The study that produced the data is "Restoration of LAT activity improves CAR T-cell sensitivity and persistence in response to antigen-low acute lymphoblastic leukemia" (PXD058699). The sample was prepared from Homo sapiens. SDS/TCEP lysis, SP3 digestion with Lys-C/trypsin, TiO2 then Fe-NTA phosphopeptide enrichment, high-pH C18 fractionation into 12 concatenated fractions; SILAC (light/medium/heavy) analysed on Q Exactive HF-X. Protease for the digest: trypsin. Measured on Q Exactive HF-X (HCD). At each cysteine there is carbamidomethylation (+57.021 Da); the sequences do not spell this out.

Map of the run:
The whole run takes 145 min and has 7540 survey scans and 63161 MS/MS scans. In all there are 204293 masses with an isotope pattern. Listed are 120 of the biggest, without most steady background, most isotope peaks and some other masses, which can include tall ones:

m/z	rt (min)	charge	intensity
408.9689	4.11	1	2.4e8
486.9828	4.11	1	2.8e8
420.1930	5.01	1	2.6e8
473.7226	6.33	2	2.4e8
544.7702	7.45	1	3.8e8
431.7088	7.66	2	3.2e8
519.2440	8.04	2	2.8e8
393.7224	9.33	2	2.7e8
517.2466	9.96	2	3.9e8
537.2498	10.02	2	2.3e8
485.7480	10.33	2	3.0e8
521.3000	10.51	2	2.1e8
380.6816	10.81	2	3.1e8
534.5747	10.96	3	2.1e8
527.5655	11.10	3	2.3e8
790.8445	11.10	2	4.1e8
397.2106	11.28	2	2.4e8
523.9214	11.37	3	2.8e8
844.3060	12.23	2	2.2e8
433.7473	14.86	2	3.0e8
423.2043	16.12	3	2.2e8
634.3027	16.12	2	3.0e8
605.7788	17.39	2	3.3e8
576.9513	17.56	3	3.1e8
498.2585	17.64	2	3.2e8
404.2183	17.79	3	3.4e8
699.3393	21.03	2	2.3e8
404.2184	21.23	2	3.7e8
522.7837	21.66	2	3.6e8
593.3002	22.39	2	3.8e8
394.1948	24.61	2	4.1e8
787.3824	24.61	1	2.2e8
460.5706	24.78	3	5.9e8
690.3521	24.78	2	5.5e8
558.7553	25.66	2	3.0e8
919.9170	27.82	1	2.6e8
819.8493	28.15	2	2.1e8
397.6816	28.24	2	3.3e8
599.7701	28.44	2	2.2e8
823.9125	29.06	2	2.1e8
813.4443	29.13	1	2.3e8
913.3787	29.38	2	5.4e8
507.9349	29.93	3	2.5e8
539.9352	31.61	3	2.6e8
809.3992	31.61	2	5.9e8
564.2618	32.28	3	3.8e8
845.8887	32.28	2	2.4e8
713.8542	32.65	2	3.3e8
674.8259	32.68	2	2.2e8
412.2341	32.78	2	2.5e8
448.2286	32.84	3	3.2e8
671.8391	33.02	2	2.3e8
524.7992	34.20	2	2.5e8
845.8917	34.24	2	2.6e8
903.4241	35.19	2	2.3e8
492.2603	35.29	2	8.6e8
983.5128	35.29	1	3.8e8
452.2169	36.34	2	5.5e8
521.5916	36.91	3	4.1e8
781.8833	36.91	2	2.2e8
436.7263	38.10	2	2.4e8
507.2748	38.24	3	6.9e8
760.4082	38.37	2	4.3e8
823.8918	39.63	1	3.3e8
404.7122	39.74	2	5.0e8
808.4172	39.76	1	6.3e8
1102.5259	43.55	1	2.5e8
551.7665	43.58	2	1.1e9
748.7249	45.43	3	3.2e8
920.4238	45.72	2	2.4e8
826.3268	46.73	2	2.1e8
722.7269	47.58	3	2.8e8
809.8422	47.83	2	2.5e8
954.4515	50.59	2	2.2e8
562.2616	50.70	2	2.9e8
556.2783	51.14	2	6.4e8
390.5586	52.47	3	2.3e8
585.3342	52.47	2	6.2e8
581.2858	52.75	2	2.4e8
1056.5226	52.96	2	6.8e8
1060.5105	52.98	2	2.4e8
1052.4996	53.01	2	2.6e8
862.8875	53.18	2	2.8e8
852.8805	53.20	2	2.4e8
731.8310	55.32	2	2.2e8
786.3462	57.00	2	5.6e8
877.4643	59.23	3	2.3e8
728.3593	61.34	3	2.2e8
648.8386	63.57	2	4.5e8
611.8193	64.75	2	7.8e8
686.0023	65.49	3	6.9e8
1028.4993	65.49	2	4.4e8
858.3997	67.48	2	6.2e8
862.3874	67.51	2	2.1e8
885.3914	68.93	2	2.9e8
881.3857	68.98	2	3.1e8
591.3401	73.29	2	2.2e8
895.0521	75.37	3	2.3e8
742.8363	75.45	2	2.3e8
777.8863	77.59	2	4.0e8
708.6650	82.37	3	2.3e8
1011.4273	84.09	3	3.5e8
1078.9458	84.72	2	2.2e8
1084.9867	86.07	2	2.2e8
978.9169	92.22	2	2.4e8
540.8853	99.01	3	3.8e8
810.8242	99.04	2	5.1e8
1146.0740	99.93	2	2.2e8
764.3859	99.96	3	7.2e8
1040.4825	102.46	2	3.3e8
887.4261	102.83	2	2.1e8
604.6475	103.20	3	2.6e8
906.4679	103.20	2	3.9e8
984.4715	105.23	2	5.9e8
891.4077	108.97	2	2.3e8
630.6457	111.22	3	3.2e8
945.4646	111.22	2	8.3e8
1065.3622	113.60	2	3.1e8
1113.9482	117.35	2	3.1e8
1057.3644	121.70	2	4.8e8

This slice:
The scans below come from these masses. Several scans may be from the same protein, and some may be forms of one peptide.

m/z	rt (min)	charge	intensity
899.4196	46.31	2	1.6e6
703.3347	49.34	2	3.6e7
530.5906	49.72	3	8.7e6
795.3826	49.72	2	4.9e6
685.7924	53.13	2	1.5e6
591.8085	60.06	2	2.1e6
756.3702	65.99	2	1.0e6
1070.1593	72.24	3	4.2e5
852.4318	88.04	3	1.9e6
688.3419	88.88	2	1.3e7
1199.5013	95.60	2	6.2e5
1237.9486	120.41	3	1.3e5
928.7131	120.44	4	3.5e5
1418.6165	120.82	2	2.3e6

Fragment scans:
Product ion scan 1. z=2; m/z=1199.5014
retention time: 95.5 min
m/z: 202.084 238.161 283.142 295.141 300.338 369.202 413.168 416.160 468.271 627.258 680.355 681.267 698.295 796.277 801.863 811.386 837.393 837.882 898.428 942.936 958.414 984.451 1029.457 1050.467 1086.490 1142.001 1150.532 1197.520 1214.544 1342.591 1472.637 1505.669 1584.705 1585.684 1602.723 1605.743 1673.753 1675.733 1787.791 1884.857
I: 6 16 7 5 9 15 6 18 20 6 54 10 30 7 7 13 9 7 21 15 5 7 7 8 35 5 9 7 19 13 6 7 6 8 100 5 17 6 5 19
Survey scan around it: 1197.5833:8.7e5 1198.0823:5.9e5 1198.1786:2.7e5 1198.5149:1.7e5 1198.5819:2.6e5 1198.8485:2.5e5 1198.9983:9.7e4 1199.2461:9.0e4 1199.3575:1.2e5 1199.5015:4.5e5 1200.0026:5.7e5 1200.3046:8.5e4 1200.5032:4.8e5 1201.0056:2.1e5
Best match: NSMT(ph)PNAPYQQGMSMPDVMGR(+6) (prob. 0.98)
Annotated peaks:
238.161 y2
369.202 y3
468.271 y4
680.355 y6
811.386 y7
898.428 y8
1029.457 y9
1086.490 y10
1214.544 y11
1342.591 y12
1505.669 y13
1602.723 y14
801.863 y14++
1673.753 y15
837.393 y15++
1787.791 y16
1884.857 y17
942.936 y17++
202.084 b2
796.277 b7
1197.520 y11-NH3
1584.705 y14-H2O
1585.684 y14-NH3
984.451 y18-H3PO4++
416.160 b4-H3PO4
627.258 b6-H3PO4
698.295 b7-H3PO4
958.414 b9-H3PO4
283.142 int(PNA)

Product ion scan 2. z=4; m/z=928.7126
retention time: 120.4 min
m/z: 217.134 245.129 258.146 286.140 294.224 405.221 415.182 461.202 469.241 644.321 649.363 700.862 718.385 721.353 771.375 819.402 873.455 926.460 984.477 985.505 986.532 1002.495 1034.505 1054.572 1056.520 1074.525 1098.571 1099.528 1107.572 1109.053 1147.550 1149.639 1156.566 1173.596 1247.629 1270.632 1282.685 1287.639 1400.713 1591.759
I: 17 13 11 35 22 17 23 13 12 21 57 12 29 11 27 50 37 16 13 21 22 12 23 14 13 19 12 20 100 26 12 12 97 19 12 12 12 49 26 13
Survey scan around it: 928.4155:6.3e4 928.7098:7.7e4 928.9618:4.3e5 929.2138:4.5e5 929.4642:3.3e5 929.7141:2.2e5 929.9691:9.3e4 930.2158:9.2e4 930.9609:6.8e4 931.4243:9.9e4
Best match: DGIEPGHIPGTVNIPFTDFLSQEGLEK(+4)S(ph)PEEIR(+6) (prob. 0.90)
Annotated peaks:
294.224 y2
649.363 y5
1247.629 y10
1591.759 y13
926.460 y15++
1034.505 y17++
1156.566 y19++
771.375 y19+++
286.140 b3
415.182 b4
819.402 b8
1074.525 b11
1173.596 b12
1287.639 b13
644.321 b13++
1400.713 b14
700.862 b14++
873.455 b17++
718.385 y6-H3PO4
1149.639 y10-H3PO4
985.505 y17-H3PO4++
1099.528 y18-NH3++
1107.572 y19-H3PO4++
1147.550 y19-H2O++
1056.520 b11-H2O
258.146 a3
217.134 int(PF-CO)
245.129 int(PF)
461.202 int(PFTD)
469.241 int(PGTVN)
721.353 int(PFTDFL)

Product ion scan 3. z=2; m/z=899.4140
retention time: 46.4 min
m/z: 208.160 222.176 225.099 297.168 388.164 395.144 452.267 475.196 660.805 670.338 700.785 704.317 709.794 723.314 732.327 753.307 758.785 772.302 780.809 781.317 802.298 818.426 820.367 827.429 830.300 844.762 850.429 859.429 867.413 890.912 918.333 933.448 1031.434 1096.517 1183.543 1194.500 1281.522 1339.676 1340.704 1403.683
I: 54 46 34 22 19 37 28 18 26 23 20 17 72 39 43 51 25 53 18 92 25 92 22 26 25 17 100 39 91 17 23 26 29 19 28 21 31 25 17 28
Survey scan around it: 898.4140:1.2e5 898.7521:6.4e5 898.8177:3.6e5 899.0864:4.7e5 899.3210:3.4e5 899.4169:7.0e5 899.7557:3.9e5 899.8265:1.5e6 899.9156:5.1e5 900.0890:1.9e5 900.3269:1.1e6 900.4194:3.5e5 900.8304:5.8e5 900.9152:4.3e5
Best match: ARS(ph)PSVAAM(ox)ASPQLCR (prob. 0.60); or something unlisted (prob. 0.40)
Annotated peaks:
1403.683 y13
395.144 b3
820.367 b8
732.327 b14++
1339.676 y13-CH4SO
297.168 b3-H3PO4
475.196 b9-H2O++
850.429 precursor-H3PO4++
867.413 precursor-CH4SO++
890.912 precursor-NH3++

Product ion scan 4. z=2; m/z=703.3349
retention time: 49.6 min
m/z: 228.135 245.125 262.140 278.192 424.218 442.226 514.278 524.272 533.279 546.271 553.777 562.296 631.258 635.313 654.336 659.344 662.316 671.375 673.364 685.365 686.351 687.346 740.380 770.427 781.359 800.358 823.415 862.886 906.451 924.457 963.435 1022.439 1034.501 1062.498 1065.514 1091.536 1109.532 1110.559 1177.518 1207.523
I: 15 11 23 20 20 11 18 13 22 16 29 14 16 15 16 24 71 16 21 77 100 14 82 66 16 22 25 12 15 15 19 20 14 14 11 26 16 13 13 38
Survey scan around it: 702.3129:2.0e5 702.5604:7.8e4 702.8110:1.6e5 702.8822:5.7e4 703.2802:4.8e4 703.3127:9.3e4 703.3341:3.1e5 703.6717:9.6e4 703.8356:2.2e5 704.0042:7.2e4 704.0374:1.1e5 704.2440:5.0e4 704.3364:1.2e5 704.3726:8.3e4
Best match: VVGQTT(ph)PESFEK(+4) (prob. 0.80); or VVGQT(ph)TPESFEK(+4) (prob. 0.05)
The site of the modification is ambiguous.
Annotated peaks for the leading candidate:
514.278 y4
740.380 y6
1022.439 y8
1207.523 y10
823.415 y7-H3PO4
924.457 y8-H3PO4
1109.532 y10-H3PO4
654.336 precursor-H3PO4++

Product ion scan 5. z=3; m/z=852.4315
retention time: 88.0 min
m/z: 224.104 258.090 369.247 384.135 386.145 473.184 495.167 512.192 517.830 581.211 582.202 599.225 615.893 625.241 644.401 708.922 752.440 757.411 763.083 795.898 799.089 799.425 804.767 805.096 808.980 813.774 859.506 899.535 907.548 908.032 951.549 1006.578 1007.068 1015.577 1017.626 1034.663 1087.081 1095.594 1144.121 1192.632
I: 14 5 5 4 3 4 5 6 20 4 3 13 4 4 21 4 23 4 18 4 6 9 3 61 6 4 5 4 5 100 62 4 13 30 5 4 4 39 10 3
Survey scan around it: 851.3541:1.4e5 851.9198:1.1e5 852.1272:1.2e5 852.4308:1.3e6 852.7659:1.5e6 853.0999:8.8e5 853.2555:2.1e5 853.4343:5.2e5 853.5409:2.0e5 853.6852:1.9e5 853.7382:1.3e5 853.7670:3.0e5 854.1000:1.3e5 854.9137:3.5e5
Best match: TS(ph)PCQSPTISEGPVPSLPIR(+6)PSR(+6) (prob. 0.75); or T(ph)SPCQSPTISEGPVPSLPIR(+6)PSR(+6) (prob. 0.20)
The site of the modification is ambiguous.
Annotated peaks for the leading candidate:
369.247 y6++
1034.663 y9
517.830 y9++
615.893 y11++
644.401 y12++
708.922 y13++
752.440 y14++
808.980 y15++
859.506 y16++
908.032 y17++
951.549 y18++
1015.577 y19++
1095.594 y20++
1144.121 y21++
763.083 y21+++
1017.626 y9-NH3
1006.578 y19-H2O++
1007.068 y19-NH3++
1087.081 y20-NH3++
258.090 int(PC)
473.184 int(PCQS)

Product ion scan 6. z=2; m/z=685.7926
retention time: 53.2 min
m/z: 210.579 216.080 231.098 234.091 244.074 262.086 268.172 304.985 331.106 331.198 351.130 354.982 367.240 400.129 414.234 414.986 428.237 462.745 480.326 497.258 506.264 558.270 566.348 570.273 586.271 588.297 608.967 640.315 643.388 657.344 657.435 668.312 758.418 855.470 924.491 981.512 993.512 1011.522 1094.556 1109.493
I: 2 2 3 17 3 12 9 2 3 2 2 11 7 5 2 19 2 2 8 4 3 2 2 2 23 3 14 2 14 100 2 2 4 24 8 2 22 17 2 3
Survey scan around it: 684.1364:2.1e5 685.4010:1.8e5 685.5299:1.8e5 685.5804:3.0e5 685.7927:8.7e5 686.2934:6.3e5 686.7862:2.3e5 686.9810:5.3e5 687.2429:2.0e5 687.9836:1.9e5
Best match: CTSS(ph)PDYLVSR(+6) (prob. 0.98)
Annotated peaks:
268.172 y2
367.240 y3
480.326 y4
643.388 y5
758.418 y6
855.470 y7
428.237 y7++
1109.493 y9
262.086 b2
924.491 y8-H3PO4
462.745 y8-H3PO4++
1011.522 y9-H3PO4
506.264 y9-H3PO4++
244.074 b2-H2O
331.106 b3-H2O
234.091 a2

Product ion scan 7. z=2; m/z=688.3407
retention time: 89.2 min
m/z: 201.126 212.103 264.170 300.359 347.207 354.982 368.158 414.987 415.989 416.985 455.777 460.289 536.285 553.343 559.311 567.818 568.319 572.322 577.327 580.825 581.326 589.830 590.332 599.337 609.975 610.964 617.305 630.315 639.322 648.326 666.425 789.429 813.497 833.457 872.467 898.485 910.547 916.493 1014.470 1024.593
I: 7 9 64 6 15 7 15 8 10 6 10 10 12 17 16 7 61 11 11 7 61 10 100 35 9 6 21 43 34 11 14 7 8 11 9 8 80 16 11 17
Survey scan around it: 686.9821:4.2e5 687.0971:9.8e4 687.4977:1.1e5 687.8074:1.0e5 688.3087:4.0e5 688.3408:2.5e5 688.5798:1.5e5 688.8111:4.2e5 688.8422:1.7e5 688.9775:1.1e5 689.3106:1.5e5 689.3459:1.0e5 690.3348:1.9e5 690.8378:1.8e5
Best match: SS(ph)PNPFITGLTR(+6) (prob. 0.65); or S(ph)SPNPFITGLTR(+6) (prob. 0.25)
The site of the modification is ambiguous.
Annotated peaks for the leading candidate:
553.343 y5
666.425 y6
813.497 y7
910.547 y8
455.777 y8++
1024.593 y9
368.158 b4-H3PO4

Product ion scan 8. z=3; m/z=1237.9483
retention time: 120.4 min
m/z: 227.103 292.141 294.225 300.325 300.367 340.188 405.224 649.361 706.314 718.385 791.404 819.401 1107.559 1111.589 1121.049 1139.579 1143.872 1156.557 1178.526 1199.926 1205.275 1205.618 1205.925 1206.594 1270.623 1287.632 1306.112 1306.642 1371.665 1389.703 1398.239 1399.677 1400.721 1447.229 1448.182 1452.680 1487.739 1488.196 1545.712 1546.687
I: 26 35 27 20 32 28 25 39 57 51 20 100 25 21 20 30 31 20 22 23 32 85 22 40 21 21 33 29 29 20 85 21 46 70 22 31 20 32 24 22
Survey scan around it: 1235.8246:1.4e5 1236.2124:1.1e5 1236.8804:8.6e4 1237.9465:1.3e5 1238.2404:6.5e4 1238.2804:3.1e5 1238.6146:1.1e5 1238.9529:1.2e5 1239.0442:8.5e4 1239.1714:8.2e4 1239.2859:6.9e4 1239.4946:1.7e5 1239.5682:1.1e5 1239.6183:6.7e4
Same neutral mass as scan 2, at another charge and at about the same time. Shared peaks include scan 2's b8, b13, b14, y2, y5 and y19++.
Best match: DGIEPGHIPGTVNIPFTDFLSQEGLEK(+4)S(ph)PEEIR(+6) (prob. 0.60); or something unlisted (prob. 0.40)
Annotated peaks:
294.225 y2
649.361 y5
1156.557 y19++
1447.229 y25++
706.314 b7
819.401 b8
1287.632 b13
1400.721 b14
718.385 y6-H3PO4
1107.559 y19-H3PO4++
1389.703 y24-H2O++
1398.239 y25-H3PO4++
1270.623 b13-NH3
791.404 a8
1205.275 precursor-H3PO4+++
227.103 int(EP)
292.141 int(PGH)
340.188 int(IEP)
405.224 int(PGHI)
1205.618 precursor-H3PO4+++ isotope

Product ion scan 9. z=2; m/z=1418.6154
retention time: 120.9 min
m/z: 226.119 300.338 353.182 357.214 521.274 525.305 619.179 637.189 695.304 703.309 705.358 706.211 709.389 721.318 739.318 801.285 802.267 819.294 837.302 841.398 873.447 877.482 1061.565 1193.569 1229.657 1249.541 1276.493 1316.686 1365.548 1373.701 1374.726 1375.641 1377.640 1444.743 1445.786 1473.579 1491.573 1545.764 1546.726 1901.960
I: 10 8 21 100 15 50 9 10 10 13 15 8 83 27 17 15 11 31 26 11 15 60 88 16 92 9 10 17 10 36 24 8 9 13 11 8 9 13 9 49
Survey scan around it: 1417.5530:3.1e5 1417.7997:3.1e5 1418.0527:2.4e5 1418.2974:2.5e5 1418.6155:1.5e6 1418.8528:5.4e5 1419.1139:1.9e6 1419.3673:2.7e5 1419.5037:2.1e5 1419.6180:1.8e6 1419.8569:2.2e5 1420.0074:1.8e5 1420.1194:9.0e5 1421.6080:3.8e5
Best match: S(ph)TS(ph)PSDSLPCSLAGSPAPSPAPSPAPAGL (prob. 0.20); or STS(ph)PSDS(ph)LPCSLAGSPAPSPAPSPAPAGL (prob. 0.20); or STS(ph)PS(ph)DSLPCSLAGSPAPSPAPSPAPAGL (prob. 0.15); or ST(ph)S(ph)PSDSLPCSLAGSPAPSPAPSPAPAGL (prob. 0.05); or something unlisted (prob. 0.40)
The site of the modification is ambiguous.
Annotated peaks for the leading candidate:
357.214 y4
525.305 y6
709.389 y8
877.482 y10
1061.565 y12
1229.657 y14
1316.686 y15
1373.701 y16
1444.743 y17
1901.960 y21
637.189 b6-H3PO4
837.302 b8-H3PO4
1365.548 b13-H3PO4
226.119 int(PAG)
353.182 int(SPAP)
521.274 int(PAPSPA)

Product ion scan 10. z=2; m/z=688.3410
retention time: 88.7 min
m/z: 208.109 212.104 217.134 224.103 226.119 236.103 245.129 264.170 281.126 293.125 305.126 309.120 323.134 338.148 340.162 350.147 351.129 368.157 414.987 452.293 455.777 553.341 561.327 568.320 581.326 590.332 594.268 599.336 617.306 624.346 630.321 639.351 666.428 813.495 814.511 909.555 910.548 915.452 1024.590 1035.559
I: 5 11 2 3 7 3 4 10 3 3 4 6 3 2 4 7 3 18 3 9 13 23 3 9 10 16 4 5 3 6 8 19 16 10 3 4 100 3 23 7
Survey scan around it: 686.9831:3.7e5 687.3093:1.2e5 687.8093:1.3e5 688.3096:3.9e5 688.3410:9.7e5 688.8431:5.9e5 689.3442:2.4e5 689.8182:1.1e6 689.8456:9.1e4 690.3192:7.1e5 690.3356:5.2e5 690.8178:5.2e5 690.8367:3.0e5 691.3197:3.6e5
Best match: SS(ph)PNPFITGLTR(+6) (prob. 0.80); or S(ph)SPNPFITGLTR(+6) (prob. 0.15)
The site of the modification is ambiguous.
Annotated peaks for the leading candidate:
452.293 y4
553.341 y5
666.428 y6
813.495 y7
910.548 y8
455.777 y8++
1024.590 y9
561.327 y10++
368.157 b4-H3PO4
639.351 precursor-H3PO4++
212.104 int(PN)
217.134 int(PF-CO)
245.129 int(PF)

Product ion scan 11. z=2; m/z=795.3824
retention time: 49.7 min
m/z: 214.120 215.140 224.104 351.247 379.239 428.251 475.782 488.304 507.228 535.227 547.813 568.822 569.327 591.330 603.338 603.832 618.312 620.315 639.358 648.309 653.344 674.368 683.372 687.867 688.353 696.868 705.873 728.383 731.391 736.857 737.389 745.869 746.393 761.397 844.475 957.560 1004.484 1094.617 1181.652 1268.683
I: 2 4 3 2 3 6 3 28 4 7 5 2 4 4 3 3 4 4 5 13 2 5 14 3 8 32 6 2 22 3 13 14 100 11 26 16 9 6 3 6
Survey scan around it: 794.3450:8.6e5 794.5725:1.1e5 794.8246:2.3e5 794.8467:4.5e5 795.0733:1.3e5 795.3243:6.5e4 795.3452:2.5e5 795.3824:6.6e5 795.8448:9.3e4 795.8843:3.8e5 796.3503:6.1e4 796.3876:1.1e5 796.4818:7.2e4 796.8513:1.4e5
Best match: GS(ph)PSSHLLGADHGLR(+6) (prob. 0.99)
Annotated peaks:
351.247 y3
488.304 y4
603.338 y5
674.368 y6
731.391 y7
844.475 y8
957.560 y9
1094.617 y10
547.813 y10++
1181.652 y11
591.330 y11++
1268.683 y12
683.372 y13++
224.104 b3-H3PO4
535.227 b6-H3PO4
648.309 b7-H3PO4
761.397 b8-H3PO4
1004.484 b11-H3PO4
746.393 precursor-H3PO4++

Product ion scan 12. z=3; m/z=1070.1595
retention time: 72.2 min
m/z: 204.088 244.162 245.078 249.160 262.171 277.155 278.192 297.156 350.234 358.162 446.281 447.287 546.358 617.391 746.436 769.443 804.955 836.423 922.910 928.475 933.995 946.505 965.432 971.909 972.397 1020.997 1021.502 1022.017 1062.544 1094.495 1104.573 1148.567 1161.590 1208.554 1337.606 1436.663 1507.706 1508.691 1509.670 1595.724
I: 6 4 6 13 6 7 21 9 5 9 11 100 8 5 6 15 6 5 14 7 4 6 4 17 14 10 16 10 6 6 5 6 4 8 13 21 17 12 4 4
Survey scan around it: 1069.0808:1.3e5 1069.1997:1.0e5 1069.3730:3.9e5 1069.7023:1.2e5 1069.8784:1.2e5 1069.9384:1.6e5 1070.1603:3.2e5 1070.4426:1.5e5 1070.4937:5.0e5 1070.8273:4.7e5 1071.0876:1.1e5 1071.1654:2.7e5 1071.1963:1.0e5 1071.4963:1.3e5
Best match: DEIVEIHEENEVASGTQS(ph)GGTEAEAVPAQK(+4) (prob. 0.50); or DEIVEIHEENEVASGT(ph)QSGGTEAEAVPAQK(+4) (prob. 0.30); or DEIVEIHEENEVAS(ph)GTQSGGTEAEAVPAQK(+4) (prob. 0.15)
The site of the modification is ambiguous.
Annotated peaks for the leading candidate:
350.234 y3
447.287 y4
546.358 y5
617.391 y6
746.436 y7
946.505 y9
1104.573 y11
1161.590 y12
245.078 b2
358.162 b3
836.423 b7
1094.495 b9
1208.554 b10
1337.606 b11
1436.663 b12
1507.706 b13
262.171 y2-NH3
297.156 int(PAQ)

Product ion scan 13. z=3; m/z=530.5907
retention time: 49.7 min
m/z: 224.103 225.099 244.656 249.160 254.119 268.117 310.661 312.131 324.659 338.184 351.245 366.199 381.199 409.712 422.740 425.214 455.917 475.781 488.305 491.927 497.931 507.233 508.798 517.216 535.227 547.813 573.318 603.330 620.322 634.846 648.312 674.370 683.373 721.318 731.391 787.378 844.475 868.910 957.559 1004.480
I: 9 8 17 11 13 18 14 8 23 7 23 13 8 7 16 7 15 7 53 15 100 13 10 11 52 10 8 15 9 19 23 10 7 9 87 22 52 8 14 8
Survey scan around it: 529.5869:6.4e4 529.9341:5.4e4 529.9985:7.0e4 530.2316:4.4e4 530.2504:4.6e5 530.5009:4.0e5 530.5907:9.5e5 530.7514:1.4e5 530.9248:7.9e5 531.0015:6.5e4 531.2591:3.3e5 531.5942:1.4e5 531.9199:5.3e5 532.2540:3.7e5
Same neutral mass as scan 11, at another charge and at about the same time. Recurring here: scan 11's y4, y5, y6, y7, y8, y9, y10++ and y13++.
Best match: GS(ph)PSSHLLGADHGLR(+6) (prob. 0.99)
Annotated peaks:
351.245 y3
488.305 y4
244.656 y4++
603.330 y5
674.370 y6
731.391 y7
366.199 y7++
844.475 y8
422.740 y8++
957.559 y9
547.813 y10++
634.846 y12++
683.373 y13++
455.917 y13+++
224.103 b3-H3PO4
535.227 b6-H3PO4
268.117 b6-H3PO4++
648.312 b7-H3PO4
324.659 b7-H3PO4++
381.199 b8-H3PO4++
409.712 b9-H3PO4++
1004.480 b11-H3PO4
497.931 precursor-H3PO4+++
225.099 int(SH)
312.131 int(SSH)
338.184 int(SHL)
425.214 int(SSHL)

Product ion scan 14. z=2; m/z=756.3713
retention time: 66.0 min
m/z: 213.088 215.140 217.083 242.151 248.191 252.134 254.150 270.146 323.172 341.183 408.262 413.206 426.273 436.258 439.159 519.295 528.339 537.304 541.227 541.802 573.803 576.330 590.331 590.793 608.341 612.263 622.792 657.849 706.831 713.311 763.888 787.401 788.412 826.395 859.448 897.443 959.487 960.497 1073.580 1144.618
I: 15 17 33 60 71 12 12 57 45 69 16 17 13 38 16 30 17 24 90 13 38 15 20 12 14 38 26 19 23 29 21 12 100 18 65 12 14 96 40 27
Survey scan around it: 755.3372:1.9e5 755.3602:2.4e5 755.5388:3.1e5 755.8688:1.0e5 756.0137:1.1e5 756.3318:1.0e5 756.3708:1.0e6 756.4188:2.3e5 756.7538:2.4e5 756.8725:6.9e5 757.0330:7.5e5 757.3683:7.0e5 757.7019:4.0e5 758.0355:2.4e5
Best match: SS(ph)IALTAPDAAADPK(+4) (prob. 0.60); or S(ph)SIALTAPDAAADPK(+4) (prob. 0.35)
The site of the modification is ambiguous.
Annotated peaks for the leading candidate:
248.191 y2
576.330 y6
788.412 y8
859.448 y9
960.497 y10
1073.580 y11
1144.618 y12
439.159 b4
270.146 b3-H3PO4
341.183 b4-H3PO4
213.088 int(PD)
215.140 int(LT)
541.227 int(PDAAAD)

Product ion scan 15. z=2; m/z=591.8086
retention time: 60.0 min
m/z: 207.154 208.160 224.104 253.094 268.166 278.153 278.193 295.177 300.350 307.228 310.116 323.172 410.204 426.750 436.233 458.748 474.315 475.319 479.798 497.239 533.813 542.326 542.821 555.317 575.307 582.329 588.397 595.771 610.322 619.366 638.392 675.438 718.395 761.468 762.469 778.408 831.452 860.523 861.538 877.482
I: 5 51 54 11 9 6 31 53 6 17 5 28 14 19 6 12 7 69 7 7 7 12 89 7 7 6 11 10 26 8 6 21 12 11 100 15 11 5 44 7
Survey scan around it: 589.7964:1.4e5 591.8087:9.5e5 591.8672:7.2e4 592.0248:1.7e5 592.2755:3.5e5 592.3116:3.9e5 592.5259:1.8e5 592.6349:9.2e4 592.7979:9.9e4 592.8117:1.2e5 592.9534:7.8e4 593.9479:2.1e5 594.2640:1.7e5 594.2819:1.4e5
Best match: GS(ph)PVSSLPAVGK(+4) (prob. 0.99)
Annotated peaks:
208.160 y2
307.228 y3
475.319 y5
675.438 y7
762.469 y8
861.538 y9
479.798 y10++
224.104 b3-H3PO4
323.172 b4-H3PO4
410.204 b5-H3PO4
497.239 b6-H3PO4
610.322 b7-H3PO4
778.408 b9-H3PO4
877.482 b10-H3PO4
542.821 precursor-H3PO4++
268.166 int(PAV)

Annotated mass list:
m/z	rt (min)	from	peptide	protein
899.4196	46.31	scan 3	ARS(ph)PSVAAM(ox)ASPQLCR (uncertain)	MPST, if the peptide is right
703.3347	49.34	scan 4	VVGQTT(ph)PESFEK(+4) (site uncertain)	AKAP12
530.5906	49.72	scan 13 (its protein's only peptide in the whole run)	GS(ph)PSSHLLGADHGLR(+6)	PRPF40B (rests on one peptide)
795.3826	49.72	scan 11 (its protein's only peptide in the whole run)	GS(ph)PSSHLLGADHGLR(+6)	PRPF40B (rests on one peptide)
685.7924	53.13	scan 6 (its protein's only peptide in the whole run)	CTSS(ph)PDYLVSR(+6)	HIP1R (rests on one peptide)
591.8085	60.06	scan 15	GS(ph)PVSSLPAVGK(+4)	ARID1B
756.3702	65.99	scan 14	SS(ph)IALTAPDAAADPK(+4) (site uncertain)	ARID1B
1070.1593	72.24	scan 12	DEIVEIHEENEVASGTQS(ph)GGTEAEAVPAQK(+4) (site uncertain)	AKAP12
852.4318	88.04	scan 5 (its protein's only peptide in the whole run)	TS(ph)PCQSPTISEGPVPSLPIR(+6)PSR(+6) (site uncertain)	SYNJ1 (rests on one peptide)
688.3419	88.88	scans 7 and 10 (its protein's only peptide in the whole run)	SS(ph)PNPFITGLTR(+6) (site uncertain)	SYNJ1 (rests on one peptide)
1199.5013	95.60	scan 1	NSMT(ph)PNAPYQQGMSMPDVMGR(+6)	ARID1B
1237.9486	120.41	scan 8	DGIEPGHIPGTVNIPFTDFLSQEGLEK(+4)S(ph)PEEIR(+6) (uncertain)	MPST (or a close relative), if the peptide is right
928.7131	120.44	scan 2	DGIEPGHIPGTVNIPFTDFLSQEGLEK(+4)S(ph)PEEIR(+6)	MPST (or a close relative)
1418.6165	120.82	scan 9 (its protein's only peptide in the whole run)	S(ph)TS(ph)PSDSLPCSLAGSPAPSPAPSPAPAGL (only a guess)	KLF16, if the peptide is right (rests on one peptide)

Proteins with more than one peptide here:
- Scans 1, 14 and 15: 3 peptides of AT-rich interactive domain-containing protein 1B (ARID1B, Q8NFD5). These scans cover residues 1154-1165, 1322-1342 and 1831-1845 of its 2319 residues.
- Scans 4 and 12: 2 peptides of A-kinase anchor protein 12 (AKAP12, Q02952). These scans cover residues 1111-1122 and 1189-1218 of its 1782 residues.
- Scans 5, 7 and 10: 2 peptides of Synaptojanin-1 (SYNJ1, O43426). These scans cover residues 1048-1070 and 1391-1402 of its 1573 residues.